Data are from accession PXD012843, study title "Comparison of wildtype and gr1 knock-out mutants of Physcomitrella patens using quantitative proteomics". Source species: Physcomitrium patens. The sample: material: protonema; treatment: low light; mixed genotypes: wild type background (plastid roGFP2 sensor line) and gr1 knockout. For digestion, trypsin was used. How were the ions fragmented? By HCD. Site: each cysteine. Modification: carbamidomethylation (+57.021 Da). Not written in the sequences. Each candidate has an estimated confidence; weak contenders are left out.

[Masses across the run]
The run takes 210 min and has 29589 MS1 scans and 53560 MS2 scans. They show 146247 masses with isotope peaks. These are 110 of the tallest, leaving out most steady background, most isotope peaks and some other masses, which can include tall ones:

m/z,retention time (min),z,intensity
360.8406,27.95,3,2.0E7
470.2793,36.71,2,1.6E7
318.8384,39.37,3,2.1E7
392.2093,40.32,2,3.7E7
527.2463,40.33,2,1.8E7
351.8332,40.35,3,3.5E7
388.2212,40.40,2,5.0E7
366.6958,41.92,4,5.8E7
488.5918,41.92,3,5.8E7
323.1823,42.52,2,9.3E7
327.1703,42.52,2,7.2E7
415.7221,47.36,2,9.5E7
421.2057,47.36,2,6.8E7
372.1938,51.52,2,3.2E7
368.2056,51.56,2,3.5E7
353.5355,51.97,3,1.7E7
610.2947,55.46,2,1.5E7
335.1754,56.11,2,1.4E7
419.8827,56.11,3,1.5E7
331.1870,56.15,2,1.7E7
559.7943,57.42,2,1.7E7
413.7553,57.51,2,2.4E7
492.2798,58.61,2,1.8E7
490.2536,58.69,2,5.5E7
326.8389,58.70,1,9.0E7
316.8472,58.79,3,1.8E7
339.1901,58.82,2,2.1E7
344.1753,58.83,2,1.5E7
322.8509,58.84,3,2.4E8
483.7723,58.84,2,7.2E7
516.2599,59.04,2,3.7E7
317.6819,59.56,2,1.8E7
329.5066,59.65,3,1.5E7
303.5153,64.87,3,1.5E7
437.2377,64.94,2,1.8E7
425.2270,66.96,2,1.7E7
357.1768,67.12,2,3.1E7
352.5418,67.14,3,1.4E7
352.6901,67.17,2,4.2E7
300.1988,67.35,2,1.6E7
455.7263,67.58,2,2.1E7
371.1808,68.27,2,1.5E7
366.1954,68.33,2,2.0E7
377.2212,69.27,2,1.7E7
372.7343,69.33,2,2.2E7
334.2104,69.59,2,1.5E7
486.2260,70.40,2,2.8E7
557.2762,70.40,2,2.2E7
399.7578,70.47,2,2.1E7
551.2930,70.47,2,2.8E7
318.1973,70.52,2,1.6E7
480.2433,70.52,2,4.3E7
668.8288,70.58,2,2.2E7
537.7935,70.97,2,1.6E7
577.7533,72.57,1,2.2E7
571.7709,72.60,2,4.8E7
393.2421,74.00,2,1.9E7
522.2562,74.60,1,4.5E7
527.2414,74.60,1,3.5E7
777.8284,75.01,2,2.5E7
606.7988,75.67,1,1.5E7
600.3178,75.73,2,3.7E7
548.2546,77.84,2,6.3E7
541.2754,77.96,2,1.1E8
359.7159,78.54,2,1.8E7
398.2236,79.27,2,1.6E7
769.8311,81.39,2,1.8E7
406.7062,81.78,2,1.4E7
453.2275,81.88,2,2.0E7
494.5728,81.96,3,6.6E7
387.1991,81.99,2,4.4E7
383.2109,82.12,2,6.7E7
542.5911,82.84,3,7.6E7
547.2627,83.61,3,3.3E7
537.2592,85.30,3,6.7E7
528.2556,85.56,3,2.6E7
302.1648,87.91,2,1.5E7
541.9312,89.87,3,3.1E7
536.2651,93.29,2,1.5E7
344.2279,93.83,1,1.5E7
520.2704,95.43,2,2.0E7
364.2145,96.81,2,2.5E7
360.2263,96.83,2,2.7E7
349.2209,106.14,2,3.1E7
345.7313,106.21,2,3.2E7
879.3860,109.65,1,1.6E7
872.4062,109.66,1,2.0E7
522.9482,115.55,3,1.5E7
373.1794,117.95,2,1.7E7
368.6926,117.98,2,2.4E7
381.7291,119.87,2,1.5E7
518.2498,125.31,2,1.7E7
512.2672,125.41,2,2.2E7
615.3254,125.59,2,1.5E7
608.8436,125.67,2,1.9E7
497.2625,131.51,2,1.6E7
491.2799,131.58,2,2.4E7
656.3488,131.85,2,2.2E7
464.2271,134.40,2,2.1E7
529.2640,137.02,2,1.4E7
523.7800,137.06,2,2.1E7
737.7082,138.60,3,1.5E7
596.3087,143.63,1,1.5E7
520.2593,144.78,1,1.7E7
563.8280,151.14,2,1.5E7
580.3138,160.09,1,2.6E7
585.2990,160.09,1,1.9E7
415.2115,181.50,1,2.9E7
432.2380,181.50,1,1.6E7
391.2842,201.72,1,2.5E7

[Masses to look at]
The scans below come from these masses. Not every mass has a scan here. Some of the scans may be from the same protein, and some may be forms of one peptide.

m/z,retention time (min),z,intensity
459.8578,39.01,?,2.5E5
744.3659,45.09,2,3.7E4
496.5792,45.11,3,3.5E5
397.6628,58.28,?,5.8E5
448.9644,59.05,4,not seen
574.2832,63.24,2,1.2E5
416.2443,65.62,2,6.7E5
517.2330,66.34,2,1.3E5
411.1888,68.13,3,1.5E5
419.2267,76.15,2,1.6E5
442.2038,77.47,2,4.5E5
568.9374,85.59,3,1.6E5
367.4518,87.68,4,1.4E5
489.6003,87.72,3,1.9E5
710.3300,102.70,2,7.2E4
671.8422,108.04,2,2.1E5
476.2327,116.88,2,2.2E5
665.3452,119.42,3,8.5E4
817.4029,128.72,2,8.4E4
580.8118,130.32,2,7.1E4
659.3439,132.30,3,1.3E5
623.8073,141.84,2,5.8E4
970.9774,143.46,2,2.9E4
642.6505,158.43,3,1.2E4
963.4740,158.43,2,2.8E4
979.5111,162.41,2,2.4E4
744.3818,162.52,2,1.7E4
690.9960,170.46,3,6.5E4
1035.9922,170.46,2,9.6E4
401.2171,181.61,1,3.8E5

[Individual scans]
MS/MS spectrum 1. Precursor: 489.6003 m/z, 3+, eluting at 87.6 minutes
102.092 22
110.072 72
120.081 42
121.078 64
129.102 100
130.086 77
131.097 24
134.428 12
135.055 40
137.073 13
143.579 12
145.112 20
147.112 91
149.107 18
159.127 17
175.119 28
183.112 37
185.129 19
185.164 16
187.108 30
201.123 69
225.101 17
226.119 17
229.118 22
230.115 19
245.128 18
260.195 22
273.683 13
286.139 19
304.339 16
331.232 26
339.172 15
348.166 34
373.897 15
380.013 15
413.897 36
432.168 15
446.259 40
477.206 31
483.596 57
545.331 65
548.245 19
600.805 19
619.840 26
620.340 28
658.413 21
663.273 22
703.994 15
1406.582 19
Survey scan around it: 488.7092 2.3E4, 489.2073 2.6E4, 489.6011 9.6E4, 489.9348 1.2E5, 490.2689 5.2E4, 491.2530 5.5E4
Call: EVHEADKLVDAIK
Posterior probability: 99%
Protein: monodehydroascorbate reductase (NADH) (Mdhar2, Q2I827)
What each peak is: 110.07: imm H; 129.10: y1-H2O; 130.09: y1-NH3; 147.11: y1; 185.13: internal AI; 201.12: a2; 229.12: b2; 260.20: y2; 286.14: internal VDA; 331.23: y3; 348.17: b3-H2O; 446.26: y4; 477.21: b4-H2O; 483.60: prec-H2O 3+; 545.33: y5; 548.25: b5-H2O; 619.84: y11 2+; 620.34: y11 2+ M+1; 658.41: y6; 663.27: b6-H2O

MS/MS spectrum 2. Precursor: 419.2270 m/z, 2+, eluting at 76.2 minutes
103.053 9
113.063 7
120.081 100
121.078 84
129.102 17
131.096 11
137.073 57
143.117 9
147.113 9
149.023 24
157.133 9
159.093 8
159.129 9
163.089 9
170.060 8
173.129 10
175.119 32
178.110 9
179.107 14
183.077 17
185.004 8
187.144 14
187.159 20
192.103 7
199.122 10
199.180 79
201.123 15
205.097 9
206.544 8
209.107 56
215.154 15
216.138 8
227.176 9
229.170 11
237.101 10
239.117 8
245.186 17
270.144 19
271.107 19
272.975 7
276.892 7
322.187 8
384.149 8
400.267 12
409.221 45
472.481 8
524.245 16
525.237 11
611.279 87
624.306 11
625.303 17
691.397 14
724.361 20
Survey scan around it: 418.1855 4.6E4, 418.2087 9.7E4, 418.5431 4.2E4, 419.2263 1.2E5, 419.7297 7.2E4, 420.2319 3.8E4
Call: IISDSFR
Posterior probability: 95%
Protein: PsbP C-terminal domain-containing protein (LOC112278852, A0A2K1L2L6)
What each peak is: 120.08: imm F; 175.12: y1; 199.18: a2; 227.18: b2; 322.19: y2; 409.22: y3; 524.25: y4; 611.28: y5; 724.36: y6

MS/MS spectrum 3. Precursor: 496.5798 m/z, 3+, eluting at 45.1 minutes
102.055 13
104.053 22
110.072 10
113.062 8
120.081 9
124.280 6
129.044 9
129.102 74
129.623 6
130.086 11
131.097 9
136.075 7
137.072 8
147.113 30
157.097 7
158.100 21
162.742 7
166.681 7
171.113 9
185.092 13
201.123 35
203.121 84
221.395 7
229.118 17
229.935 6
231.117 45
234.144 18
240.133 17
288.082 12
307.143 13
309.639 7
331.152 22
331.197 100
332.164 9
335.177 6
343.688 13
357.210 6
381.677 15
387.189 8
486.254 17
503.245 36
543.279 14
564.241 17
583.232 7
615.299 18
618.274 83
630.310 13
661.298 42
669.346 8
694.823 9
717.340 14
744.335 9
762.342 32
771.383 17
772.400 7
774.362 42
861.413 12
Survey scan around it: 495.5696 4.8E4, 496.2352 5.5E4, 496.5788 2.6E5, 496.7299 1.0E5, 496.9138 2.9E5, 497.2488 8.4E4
Call: VEKEEVGVDGDPSK
Posterior probability: 99%
Protein: Long-chain-fatty-acid--CoA ligase (LOC112280039, A9S4H4)
What each peak is: 102.06: imm E; 129.10: y1-H2O; 130.09: y1-NH3; 147.11: y1; 157.10: y3-H2O 2+; 185.09: internal PS; 201.12: a2; 229.12: b2; 234.14: y2; 288.08: internal DGD; 309.64: y6 2+; 331.20: y3; 357.21: b3; 387.19: internal EKE; 486.25: b4; 503.25: y5; 615.30: b5; 618.27: y6; 630.31: y12 2+; 694.82: y13 2+; 717.34: y7; 771.38: b7; 774.36: y8

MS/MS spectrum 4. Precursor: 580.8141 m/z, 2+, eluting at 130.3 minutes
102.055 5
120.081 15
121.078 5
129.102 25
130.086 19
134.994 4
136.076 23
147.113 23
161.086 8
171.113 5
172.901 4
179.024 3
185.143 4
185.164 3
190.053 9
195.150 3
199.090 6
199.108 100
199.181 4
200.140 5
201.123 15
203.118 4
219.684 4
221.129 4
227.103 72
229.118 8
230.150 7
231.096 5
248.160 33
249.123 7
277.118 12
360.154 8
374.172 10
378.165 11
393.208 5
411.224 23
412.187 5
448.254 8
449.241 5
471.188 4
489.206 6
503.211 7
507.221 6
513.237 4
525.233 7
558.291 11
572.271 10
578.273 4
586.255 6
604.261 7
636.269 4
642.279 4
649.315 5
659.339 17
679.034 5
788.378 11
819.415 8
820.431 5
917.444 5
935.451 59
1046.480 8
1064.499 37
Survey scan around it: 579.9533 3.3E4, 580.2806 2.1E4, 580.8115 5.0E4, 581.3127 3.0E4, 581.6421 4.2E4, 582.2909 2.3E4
Call: DLIGLAETGSGK
Posterior probability: 80%
Could also be: something unlisted, probability 20%
Protein: a variant or close relative of RNA helicase (LOC112288648, A0A2K1JW74), if the peptide is right
What each peak is: 102.06: imm E; 129.10: y1-H2O; 130.09: y1-NH3; 147.11: y1; 201.12: a2; 229.12: b2; 449.24: y5; 578.27: y6; 649.32: y7; 819.42: y9

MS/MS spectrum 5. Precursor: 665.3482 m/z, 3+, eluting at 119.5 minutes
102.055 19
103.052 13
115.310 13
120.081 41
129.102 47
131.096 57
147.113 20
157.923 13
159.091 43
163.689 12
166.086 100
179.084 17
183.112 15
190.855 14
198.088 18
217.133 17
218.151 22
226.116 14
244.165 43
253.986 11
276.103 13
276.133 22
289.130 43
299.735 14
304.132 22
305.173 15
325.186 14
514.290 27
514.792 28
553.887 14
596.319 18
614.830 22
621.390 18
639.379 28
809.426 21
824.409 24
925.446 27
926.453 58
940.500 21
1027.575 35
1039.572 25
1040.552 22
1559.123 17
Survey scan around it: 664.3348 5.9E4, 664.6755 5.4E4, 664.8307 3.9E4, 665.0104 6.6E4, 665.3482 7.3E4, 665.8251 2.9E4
Call: VM(ox)GAFLEGGSPDENKLIAK at M+2
Posterior probability: 90%
Protein: monodehydroascorbate reductase (NADH) (Mdhar2, Q2I827)
What each peak is: 102.06: imm E; 120.08: imm F; 129.10: y1-H2O; 147.11: y1; 183.11: b2-CH4SO; 218.15: y2; 276.10: internal M(ox)GA; 276.13: a3; 304.13: b3; 514.29: y9 2+; 514.79: y9 2+ M+1; 614.83: y12 2+; 809.43: y15 2+; 1027.58: y9

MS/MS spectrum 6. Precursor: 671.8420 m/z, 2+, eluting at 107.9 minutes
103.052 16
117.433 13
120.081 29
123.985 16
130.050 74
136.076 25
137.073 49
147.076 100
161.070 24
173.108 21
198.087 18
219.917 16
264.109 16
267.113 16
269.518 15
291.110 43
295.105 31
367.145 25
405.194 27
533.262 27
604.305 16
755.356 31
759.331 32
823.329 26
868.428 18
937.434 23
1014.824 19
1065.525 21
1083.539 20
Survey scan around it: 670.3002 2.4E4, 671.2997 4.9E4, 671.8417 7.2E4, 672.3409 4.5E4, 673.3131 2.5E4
Call: unknown

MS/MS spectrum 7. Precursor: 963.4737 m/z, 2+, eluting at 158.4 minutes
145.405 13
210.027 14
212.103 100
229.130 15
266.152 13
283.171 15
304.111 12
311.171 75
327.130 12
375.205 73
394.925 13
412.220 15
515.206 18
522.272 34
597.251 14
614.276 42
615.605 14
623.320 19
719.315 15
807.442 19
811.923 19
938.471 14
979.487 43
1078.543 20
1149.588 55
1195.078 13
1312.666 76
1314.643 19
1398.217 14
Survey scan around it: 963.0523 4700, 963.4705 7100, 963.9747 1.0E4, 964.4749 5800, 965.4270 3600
Call: TSDPNVYAVGDIATFPMK
Posterior probability: 99%
Protein: monodehydroascorbate reductase (NADH) (Mdhar2, Q2I827)
What each peak is: 212.10: internal PN; 304.11: b3; 311.17: internal PNV; 327.13: internal DPN; 375.21: y3; 515.21: b5; 522.27: y4; 597.25: b6-NH3; 614.28: b6; 623.32: y5; 807.44: y7; 811.92: y15 2+; 979.49: y9; 1078.54: y10; 1149.59: y11; 1312.67: y12

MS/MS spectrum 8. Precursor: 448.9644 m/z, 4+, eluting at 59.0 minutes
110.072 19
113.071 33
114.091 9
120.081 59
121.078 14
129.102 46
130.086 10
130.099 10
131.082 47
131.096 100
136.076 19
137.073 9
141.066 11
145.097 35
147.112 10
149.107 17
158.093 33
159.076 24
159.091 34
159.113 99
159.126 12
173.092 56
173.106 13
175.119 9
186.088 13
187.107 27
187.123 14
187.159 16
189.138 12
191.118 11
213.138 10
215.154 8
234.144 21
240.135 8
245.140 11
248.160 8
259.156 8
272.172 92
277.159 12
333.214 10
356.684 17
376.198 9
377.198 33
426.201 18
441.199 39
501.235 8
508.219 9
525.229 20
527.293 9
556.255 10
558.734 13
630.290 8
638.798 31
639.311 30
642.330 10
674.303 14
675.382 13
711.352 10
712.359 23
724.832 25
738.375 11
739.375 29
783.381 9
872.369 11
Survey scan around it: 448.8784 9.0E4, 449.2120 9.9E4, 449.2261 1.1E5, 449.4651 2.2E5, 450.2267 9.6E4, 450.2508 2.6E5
Call: GTSVTAFEKDDN(deam)GHVSK
Posterior probability: 98%
Protein: monodehydroascorbate reductase (NADH) (Mdhar2, Q2I827)
What each peak is: 110.07: imm H; 120.08: imm F; 129.10: y1-H2O; 130.09: y1-NH3; 131.08: a2; 141.07: b2-H2O; 147.11: y1; 159.08: b2; 234.14: y2; 333.21: y3; 426.20: y11 3+; 527.29: y5; 556.26: y10-H2O 2+; 630.29: y11-NH3 2+; 638.80: y11 2+; 642.33: y6; 674.30: y12 2+; 724.83: y13 2+; 872.37: y8

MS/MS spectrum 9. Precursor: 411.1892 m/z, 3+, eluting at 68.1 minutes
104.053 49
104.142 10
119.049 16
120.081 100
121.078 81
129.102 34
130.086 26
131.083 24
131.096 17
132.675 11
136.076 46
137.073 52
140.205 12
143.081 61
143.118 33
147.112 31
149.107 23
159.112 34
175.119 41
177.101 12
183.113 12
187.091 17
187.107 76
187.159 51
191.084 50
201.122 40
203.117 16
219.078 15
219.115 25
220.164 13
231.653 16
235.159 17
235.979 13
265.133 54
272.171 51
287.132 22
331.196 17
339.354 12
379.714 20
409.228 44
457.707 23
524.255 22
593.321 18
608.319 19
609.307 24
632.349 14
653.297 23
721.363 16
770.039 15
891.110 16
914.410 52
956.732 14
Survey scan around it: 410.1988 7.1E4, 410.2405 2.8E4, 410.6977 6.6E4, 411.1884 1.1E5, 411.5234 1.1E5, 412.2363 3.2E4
Call: VSMGGFEDHPR
Posterior probability: 99%
Protein: Uncharacterized protein (LOC112279795, A0A7I4DEK9)
What each peak is: 104.05: imm M; 120.08: imm F; 159.11: a2; 175.12: y1; 187.11: b2; 272.17: y2; 409.23: y3; 457.71: y8 2+; 524.26: y4; 653.30: y5; 914.41: y8

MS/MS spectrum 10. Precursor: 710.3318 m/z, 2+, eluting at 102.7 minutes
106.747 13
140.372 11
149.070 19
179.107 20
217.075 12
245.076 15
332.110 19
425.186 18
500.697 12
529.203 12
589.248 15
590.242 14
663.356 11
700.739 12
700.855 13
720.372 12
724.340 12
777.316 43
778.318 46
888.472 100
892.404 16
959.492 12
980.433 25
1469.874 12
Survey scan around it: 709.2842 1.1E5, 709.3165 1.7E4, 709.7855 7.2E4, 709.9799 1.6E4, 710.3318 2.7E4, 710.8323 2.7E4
Call: TDDEAPAGGLGGGFR
Posterior probability: 90%
Protein: Uncharacterized protein (LOC112279795, A0A7I4DEK9)
What each peak is: 332.11: b3; 663.36: y7; 720.37: y8; 888.47: y10; 959.49: y11

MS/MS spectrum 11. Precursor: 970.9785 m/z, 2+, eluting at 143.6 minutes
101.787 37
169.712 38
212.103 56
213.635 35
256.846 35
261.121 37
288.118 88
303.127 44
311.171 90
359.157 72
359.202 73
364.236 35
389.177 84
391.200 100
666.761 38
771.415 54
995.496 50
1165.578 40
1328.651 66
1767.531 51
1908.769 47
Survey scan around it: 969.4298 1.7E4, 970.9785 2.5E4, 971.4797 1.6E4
Call: TSNPNVYAVGDIATFPM(ox)K
Posterior probability: 90%
Protein: a variant or close relative of monodehydroascorbate reductase (NADH) (Mdhar2, Q2I827)
What each peak is: 303.13: b3; 311.17: internal PNV; 391.20: y3; 995.50: y9; 1165.58: y11; 1328.65: y12

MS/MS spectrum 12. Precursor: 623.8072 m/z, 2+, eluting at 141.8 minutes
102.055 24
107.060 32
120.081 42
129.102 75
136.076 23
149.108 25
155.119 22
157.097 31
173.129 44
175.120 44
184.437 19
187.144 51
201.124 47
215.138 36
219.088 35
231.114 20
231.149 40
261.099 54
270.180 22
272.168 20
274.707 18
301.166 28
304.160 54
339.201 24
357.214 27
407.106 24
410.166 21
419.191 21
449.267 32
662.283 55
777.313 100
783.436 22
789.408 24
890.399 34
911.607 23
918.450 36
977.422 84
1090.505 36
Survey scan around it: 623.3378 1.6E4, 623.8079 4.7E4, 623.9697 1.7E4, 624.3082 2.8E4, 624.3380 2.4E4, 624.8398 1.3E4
Call: GVLSIDGWDER
Posterior probability: 99%
Protein: CobW C-terminal domain-containing protein (LOC112288554, A0A2K1JVV9)
What each peak is: 102.06: imm E; 129.10: a2; 157.10: b2; 173.13: internal LS-CO; 175.12: y1; 201.12: internal LS; 270.18: b3; 304.16: y2; 339.20: b4-H2O; 357.21: b4; 419.19: y3; 662.28: y5; 777.31: y6; 890.40: y7; 977.42: y8; 1090.51: y9

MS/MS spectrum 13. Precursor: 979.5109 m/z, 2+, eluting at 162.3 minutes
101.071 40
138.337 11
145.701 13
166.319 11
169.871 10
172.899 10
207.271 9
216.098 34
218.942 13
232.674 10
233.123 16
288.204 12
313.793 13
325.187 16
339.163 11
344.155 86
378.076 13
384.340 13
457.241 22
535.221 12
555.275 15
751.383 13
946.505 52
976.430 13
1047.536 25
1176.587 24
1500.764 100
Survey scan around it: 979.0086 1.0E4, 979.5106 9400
Call: TNQLPNLETPGEVFELR at M+1
Posterior probability: 90%
Protein: Cupin type-2 domain-containing protein (LOC112286678, A9RUJ1)
What each peak is: 101.07: imm Q; 216.10: b2; 288.20: y2; 325.19: internal LPN; 344.16: b3; 457.24: b4; 555.28: internal PNLET; 946.51: y8; 1047.54: y9; 1176.59: y10; 1500.76: y13

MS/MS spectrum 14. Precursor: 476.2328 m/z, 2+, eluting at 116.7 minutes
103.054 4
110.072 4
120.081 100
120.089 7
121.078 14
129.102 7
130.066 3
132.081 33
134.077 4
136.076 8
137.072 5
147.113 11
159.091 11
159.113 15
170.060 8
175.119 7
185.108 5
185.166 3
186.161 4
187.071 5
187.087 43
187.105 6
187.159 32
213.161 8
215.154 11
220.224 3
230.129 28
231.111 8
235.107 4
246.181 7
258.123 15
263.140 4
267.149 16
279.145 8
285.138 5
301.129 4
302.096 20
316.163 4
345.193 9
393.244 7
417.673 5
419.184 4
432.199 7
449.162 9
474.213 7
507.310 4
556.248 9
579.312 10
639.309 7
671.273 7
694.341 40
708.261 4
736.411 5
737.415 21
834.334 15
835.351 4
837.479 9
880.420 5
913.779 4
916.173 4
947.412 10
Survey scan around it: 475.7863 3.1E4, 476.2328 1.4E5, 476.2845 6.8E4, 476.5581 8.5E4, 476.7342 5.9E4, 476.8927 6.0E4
Call: AWDADFVK
Posterior probability: 99%
Protein: SKP1-like protein (PHYPA_002268, A0A2K1L0C6)
What each peak is: 120.08: imm F; 129.10: y1-H2O; 147.11: y1; 159.09: imm W; 230.13: a2; 246.18: y2; 258.12: b2; 302.10: internal DAD; 432.20: y7-NH3 2+; 579.31: y5; 694.34: y6; 880.42: y7

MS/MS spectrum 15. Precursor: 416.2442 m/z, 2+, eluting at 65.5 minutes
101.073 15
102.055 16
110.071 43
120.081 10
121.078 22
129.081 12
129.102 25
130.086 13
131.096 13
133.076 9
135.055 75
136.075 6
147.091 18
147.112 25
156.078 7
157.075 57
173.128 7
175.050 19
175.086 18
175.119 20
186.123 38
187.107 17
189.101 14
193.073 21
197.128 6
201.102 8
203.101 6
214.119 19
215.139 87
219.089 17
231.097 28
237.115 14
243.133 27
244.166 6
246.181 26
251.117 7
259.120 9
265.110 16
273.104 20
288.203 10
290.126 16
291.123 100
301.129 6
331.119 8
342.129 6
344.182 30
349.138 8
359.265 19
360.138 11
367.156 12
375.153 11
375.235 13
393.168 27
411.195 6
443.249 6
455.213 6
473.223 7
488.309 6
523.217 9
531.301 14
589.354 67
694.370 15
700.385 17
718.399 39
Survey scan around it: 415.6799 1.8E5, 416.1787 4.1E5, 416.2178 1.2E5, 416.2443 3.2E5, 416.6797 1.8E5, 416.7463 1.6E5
Call: LETEIVK
Posterior probability: 99%
Protein: a variant or close relative of monodehydroascorbate reductase (NADH) (Mdhar2, Q2I827)
What each peak is: 102.06: imm E; 129.10: y1-H2O; 130.09: y1-NH3; 147.11: y1; 215.14: a2; 243.13: b2; 246.18: y2; 342.13: internal ETE-H2O; 344.18: b3; 359.27: y3; 360.14: internal ETE; 443.25: internal TEIV; 455.21: b4-H2O; 473.22: b4; 488.31: y4; 589.35: y5; 700.39: y6-H2O; 718.40: y6

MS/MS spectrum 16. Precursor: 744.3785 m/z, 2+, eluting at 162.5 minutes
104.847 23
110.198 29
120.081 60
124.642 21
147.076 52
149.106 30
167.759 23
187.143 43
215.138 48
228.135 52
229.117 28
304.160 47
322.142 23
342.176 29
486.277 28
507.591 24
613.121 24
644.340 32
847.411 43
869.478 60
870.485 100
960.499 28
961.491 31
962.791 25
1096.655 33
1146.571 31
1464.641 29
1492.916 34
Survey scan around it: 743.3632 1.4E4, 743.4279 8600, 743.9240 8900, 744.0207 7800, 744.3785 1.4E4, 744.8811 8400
Call: INNWLESVIDER
Posterior probability: 90%
Protein: CobW C-terminal domain-containing protein (LOC112288554, A0A2K1JVV9)
What each peak is: 228.14: b2; 304.16: y2; 342.18: b3; 847.41: y7; 960.50: y8; 1146.57: y9

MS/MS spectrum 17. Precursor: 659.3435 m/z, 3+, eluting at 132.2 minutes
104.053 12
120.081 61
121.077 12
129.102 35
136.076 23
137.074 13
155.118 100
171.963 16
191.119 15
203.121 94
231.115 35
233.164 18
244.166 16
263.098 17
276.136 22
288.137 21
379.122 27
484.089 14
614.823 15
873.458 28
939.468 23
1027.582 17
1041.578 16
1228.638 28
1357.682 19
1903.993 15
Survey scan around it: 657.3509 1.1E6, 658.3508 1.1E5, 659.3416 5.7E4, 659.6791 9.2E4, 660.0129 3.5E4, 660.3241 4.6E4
Call: VMGAFLEGGSPDENKLIAK
Posterior probability: 90%
Protein: monodehydroascorbate reductase (NADH) (Mdhar2, Q2I827)
What each peak is: 104.05: imm M; 120.08: imm F; 129.10: y1-H2O; 203.12: a2; 231.12: b2; 288.14: b3; 614.82: y12 2+; 873.46: y17 2+; 1027.58: y9; 1228.64: y12; 1357.68: y13

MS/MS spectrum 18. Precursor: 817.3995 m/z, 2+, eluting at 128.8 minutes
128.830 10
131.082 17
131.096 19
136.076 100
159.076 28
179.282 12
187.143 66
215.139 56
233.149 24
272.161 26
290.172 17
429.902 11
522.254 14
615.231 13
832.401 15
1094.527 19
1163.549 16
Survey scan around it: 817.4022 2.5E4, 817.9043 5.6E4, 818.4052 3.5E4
Call: TLTTDKGDVYSYGTL
Posterior probability: 90%
Protein: monodehydroascorbate reductase (NADH) (Mdhar2, Q2I827)
What each peak is: 131.08: internal GT-CO; 136.08: imm Y; 159.08: internal GT; 187.14: a2; 215.14: b2; 233.15: y2; 272.16: y3-H2O; 290.17: y3; 522.25: y5-H2O; 832.40: b8; 1094.53: b10; 1163.55: b11-H2O

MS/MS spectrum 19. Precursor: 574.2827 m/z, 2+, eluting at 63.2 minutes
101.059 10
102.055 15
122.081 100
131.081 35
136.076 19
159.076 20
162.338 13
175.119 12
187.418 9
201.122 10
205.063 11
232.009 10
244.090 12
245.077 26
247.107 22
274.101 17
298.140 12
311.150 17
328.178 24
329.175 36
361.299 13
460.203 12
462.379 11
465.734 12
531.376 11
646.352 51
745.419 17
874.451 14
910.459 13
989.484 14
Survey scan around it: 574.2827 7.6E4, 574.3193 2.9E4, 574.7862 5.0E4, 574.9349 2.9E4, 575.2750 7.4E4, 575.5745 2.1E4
Call: SADEVTLEQR
Posterior probability: 99%
Protein: Pullulanase (LOC112290645, A0A2K1JMC4)
What each peak is: 102.06: imm E; 131.08: a2; 159.08: b2; 175.12: y1; 274.10: b3; 646.35: y5; 745.42: y6; 874.45: y7; 989.48: y8

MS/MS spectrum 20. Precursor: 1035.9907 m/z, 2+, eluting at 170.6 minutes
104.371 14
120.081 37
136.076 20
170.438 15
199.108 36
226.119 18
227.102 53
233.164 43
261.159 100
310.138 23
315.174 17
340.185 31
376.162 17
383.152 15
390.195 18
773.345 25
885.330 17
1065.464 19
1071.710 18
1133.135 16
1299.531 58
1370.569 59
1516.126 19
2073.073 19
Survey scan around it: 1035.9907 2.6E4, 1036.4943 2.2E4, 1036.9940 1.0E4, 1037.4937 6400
Call: LFTPELASFYEGYYENK
Posterior probability: 90%
Protein: monodehydroascorbate reductase (NADH) (Mdhar2, Q2I827)
What each peak is: 120.08: imm F; 136.08: imm Y; 199.11: internal TP; 227.10: internal PE; 233.16: a2; 261.16: b2; 340.19: internal PEL; 390.20: y3; 773.35: y6; 1065.46: y8; 1299.53: y10; 1370.57: y11

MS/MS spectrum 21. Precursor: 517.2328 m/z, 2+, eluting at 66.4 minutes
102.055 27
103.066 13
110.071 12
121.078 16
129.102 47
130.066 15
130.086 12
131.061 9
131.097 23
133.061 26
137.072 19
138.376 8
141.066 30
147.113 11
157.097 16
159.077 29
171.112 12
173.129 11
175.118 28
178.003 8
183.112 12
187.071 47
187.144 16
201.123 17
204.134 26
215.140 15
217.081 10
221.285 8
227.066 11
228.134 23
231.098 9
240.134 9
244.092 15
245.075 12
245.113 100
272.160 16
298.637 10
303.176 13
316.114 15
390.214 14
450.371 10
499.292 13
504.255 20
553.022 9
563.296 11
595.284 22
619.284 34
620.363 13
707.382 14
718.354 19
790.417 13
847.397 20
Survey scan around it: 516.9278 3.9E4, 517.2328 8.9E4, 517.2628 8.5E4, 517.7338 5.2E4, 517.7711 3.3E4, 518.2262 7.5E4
Call: ADEVDNWGK
Posterior probability: 99%
Protein: Uncharacterized protein (LOC112279795, A0A7I4DEK9)
What each peak is: 102.06: imm E; 129.10: y1-H2O; 130.09: y1-NH3; 147.11: y1; 159.08: a2; 187.07: b2; 204.13: y2; 316.11: b3; 390.21: y3; 504.26: y4; 619.28: y5; 718.35: y6; 847.40: y7

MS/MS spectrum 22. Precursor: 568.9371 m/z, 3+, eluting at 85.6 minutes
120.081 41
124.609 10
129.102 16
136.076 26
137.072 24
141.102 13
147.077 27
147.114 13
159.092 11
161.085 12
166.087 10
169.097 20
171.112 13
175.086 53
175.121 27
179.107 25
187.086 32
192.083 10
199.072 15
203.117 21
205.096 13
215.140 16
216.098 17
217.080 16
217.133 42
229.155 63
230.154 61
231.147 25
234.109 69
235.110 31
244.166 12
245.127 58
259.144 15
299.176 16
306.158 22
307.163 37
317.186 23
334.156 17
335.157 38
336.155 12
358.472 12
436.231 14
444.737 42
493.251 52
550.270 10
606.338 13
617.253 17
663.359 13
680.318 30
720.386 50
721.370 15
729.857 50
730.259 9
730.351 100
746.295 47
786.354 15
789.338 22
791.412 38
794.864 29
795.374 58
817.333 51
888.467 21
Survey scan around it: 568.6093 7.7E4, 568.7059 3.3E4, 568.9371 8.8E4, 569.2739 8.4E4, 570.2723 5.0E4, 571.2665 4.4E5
Relative to scan 10, the neutral mass is about 285.14 Da heavier. Recurring here: that scan's y7, y8 and y10. Moved by the same mass: that scan's b3 to 617.25 (b5 here).
Call: ERTDDEAPAGGLGGGFR
Posterior probability: 99%
Protein: Uncharacterized protein (LOC112279795, A0A7I4DEK9)
What each peak is: 120.08: imm F; 175.12: y1; 436.23: y4; 444.74: y10 2+; 493.25: y5; 606.34: y6; 617.25: b5; 663.36: y7; 720.39: y8; 746.30: b6; 789.34: a7; 791.41: y9; 817.33: b7; 888.47: y10

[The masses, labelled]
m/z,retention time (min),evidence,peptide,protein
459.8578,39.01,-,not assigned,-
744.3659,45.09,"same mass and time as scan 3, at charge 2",VEKEEVGVDGDPSK,Long-chain-fatty-acid--CoA ligase (A9S4H4)
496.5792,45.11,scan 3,VEKEEVGVDGDPSK,Long-chain-fatty-acid--CoA ligase (A9S4H4)
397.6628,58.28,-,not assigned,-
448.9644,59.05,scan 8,GTSVTAFEKDDN(deam)GHVSK,Mdhar2
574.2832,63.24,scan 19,SADEVTLEQR,Pullulanase (A0A2K1JMC4)
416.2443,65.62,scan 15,LETEIVK,a variant or close relative of Mdhar2
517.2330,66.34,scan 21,ADEVDNWGK,Uncharacterized protein (A0A7I4DEK9)
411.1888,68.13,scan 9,VSMGGFEDHPR,Uncharacterized protein (A0A7I4DEK9)
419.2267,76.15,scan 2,IISDSFR,PsbP C-terminal domain-containing protein (A0A2K1L2L6)
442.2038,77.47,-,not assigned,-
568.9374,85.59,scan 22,ERTDDEAPAGGLGGGFR,Uncharacterized protein (A0A7I4DEK9)
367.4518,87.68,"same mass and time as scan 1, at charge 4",EVHEADKLVDAIK,Mdhar2
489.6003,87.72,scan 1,EVHEADKLVDAIK,Mdhar2
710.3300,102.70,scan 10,TDDEAPAGGLGGGFR,Uncharacterized protein (A0A7I4DEK9)
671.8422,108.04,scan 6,not assigned,-
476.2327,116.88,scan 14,AWDADFVK,SKP1-like protein (A0A2K1L0C6)
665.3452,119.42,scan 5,VM(ox)GAFLEGGSPDENKLIAK at M+2,Mdhar2
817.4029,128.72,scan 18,TLTTDKGDVYSYGTL,Mdhar2
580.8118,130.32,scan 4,DLIGLAETGSGK (uncertain),"a variant or close relative of RNA helicase (A0A2K1JW74), if the peptide is right"
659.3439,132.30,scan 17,VMGAFLEGGSPDENKLIAK,Mdhar2
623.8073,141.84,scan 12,GVLSIDGWDER,CobW C-terminal domain-containing protein (A0A2K1JVV9)
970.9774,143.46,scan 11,TSNPNVYAVGDIATFPM(ox)K,a variant or close relative of Mdhar2
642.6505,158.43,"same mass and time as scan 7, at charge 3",TSDPNVYAVGDIATFPMK,Mdhar2
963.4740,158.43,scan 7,TSDPNVYAVGDIATFPMK,Mdhar2
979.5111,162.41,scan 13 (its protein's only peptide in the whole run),TNQLPNLETPGEVFELR at M+1,Cupin type-2 domain-containing protein (A9RUJ1) (rests on one peptide)
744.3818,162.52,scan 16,INNWLESVIDER,CobW C-terminal domain-containing protein (A0A2K1JVV9)
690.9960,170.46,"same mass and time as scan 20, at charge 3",LFTPELASFYEGYYENK,Mdhar2
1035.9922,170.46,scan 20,LFTPELASFYEGYYENK,Mdhar2
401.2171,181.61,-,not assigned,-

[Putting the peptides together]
- Scans 1, 5, 7, 8, 11, 15, 17, 18 and 20: 8 peptides of monodehydroascorbate reductase (NADH) (Mdhar2, Q2I827) or of its close relatives.
- Scans 9, 10, 21 and 22: 4 peptides of Uncharacterized protein (LOC112279795, A0A7I4DEK9). These scans cover residues 102-118, 262-272 and 282-290 of its 514 residues.
- Scans 12 and 16: 2 peptides of CobW C-terminal domain-containing protein (LOC112288554, A0A2K1JVV9). These scans cover residues 416-427 and 436-446 of its 497 residues.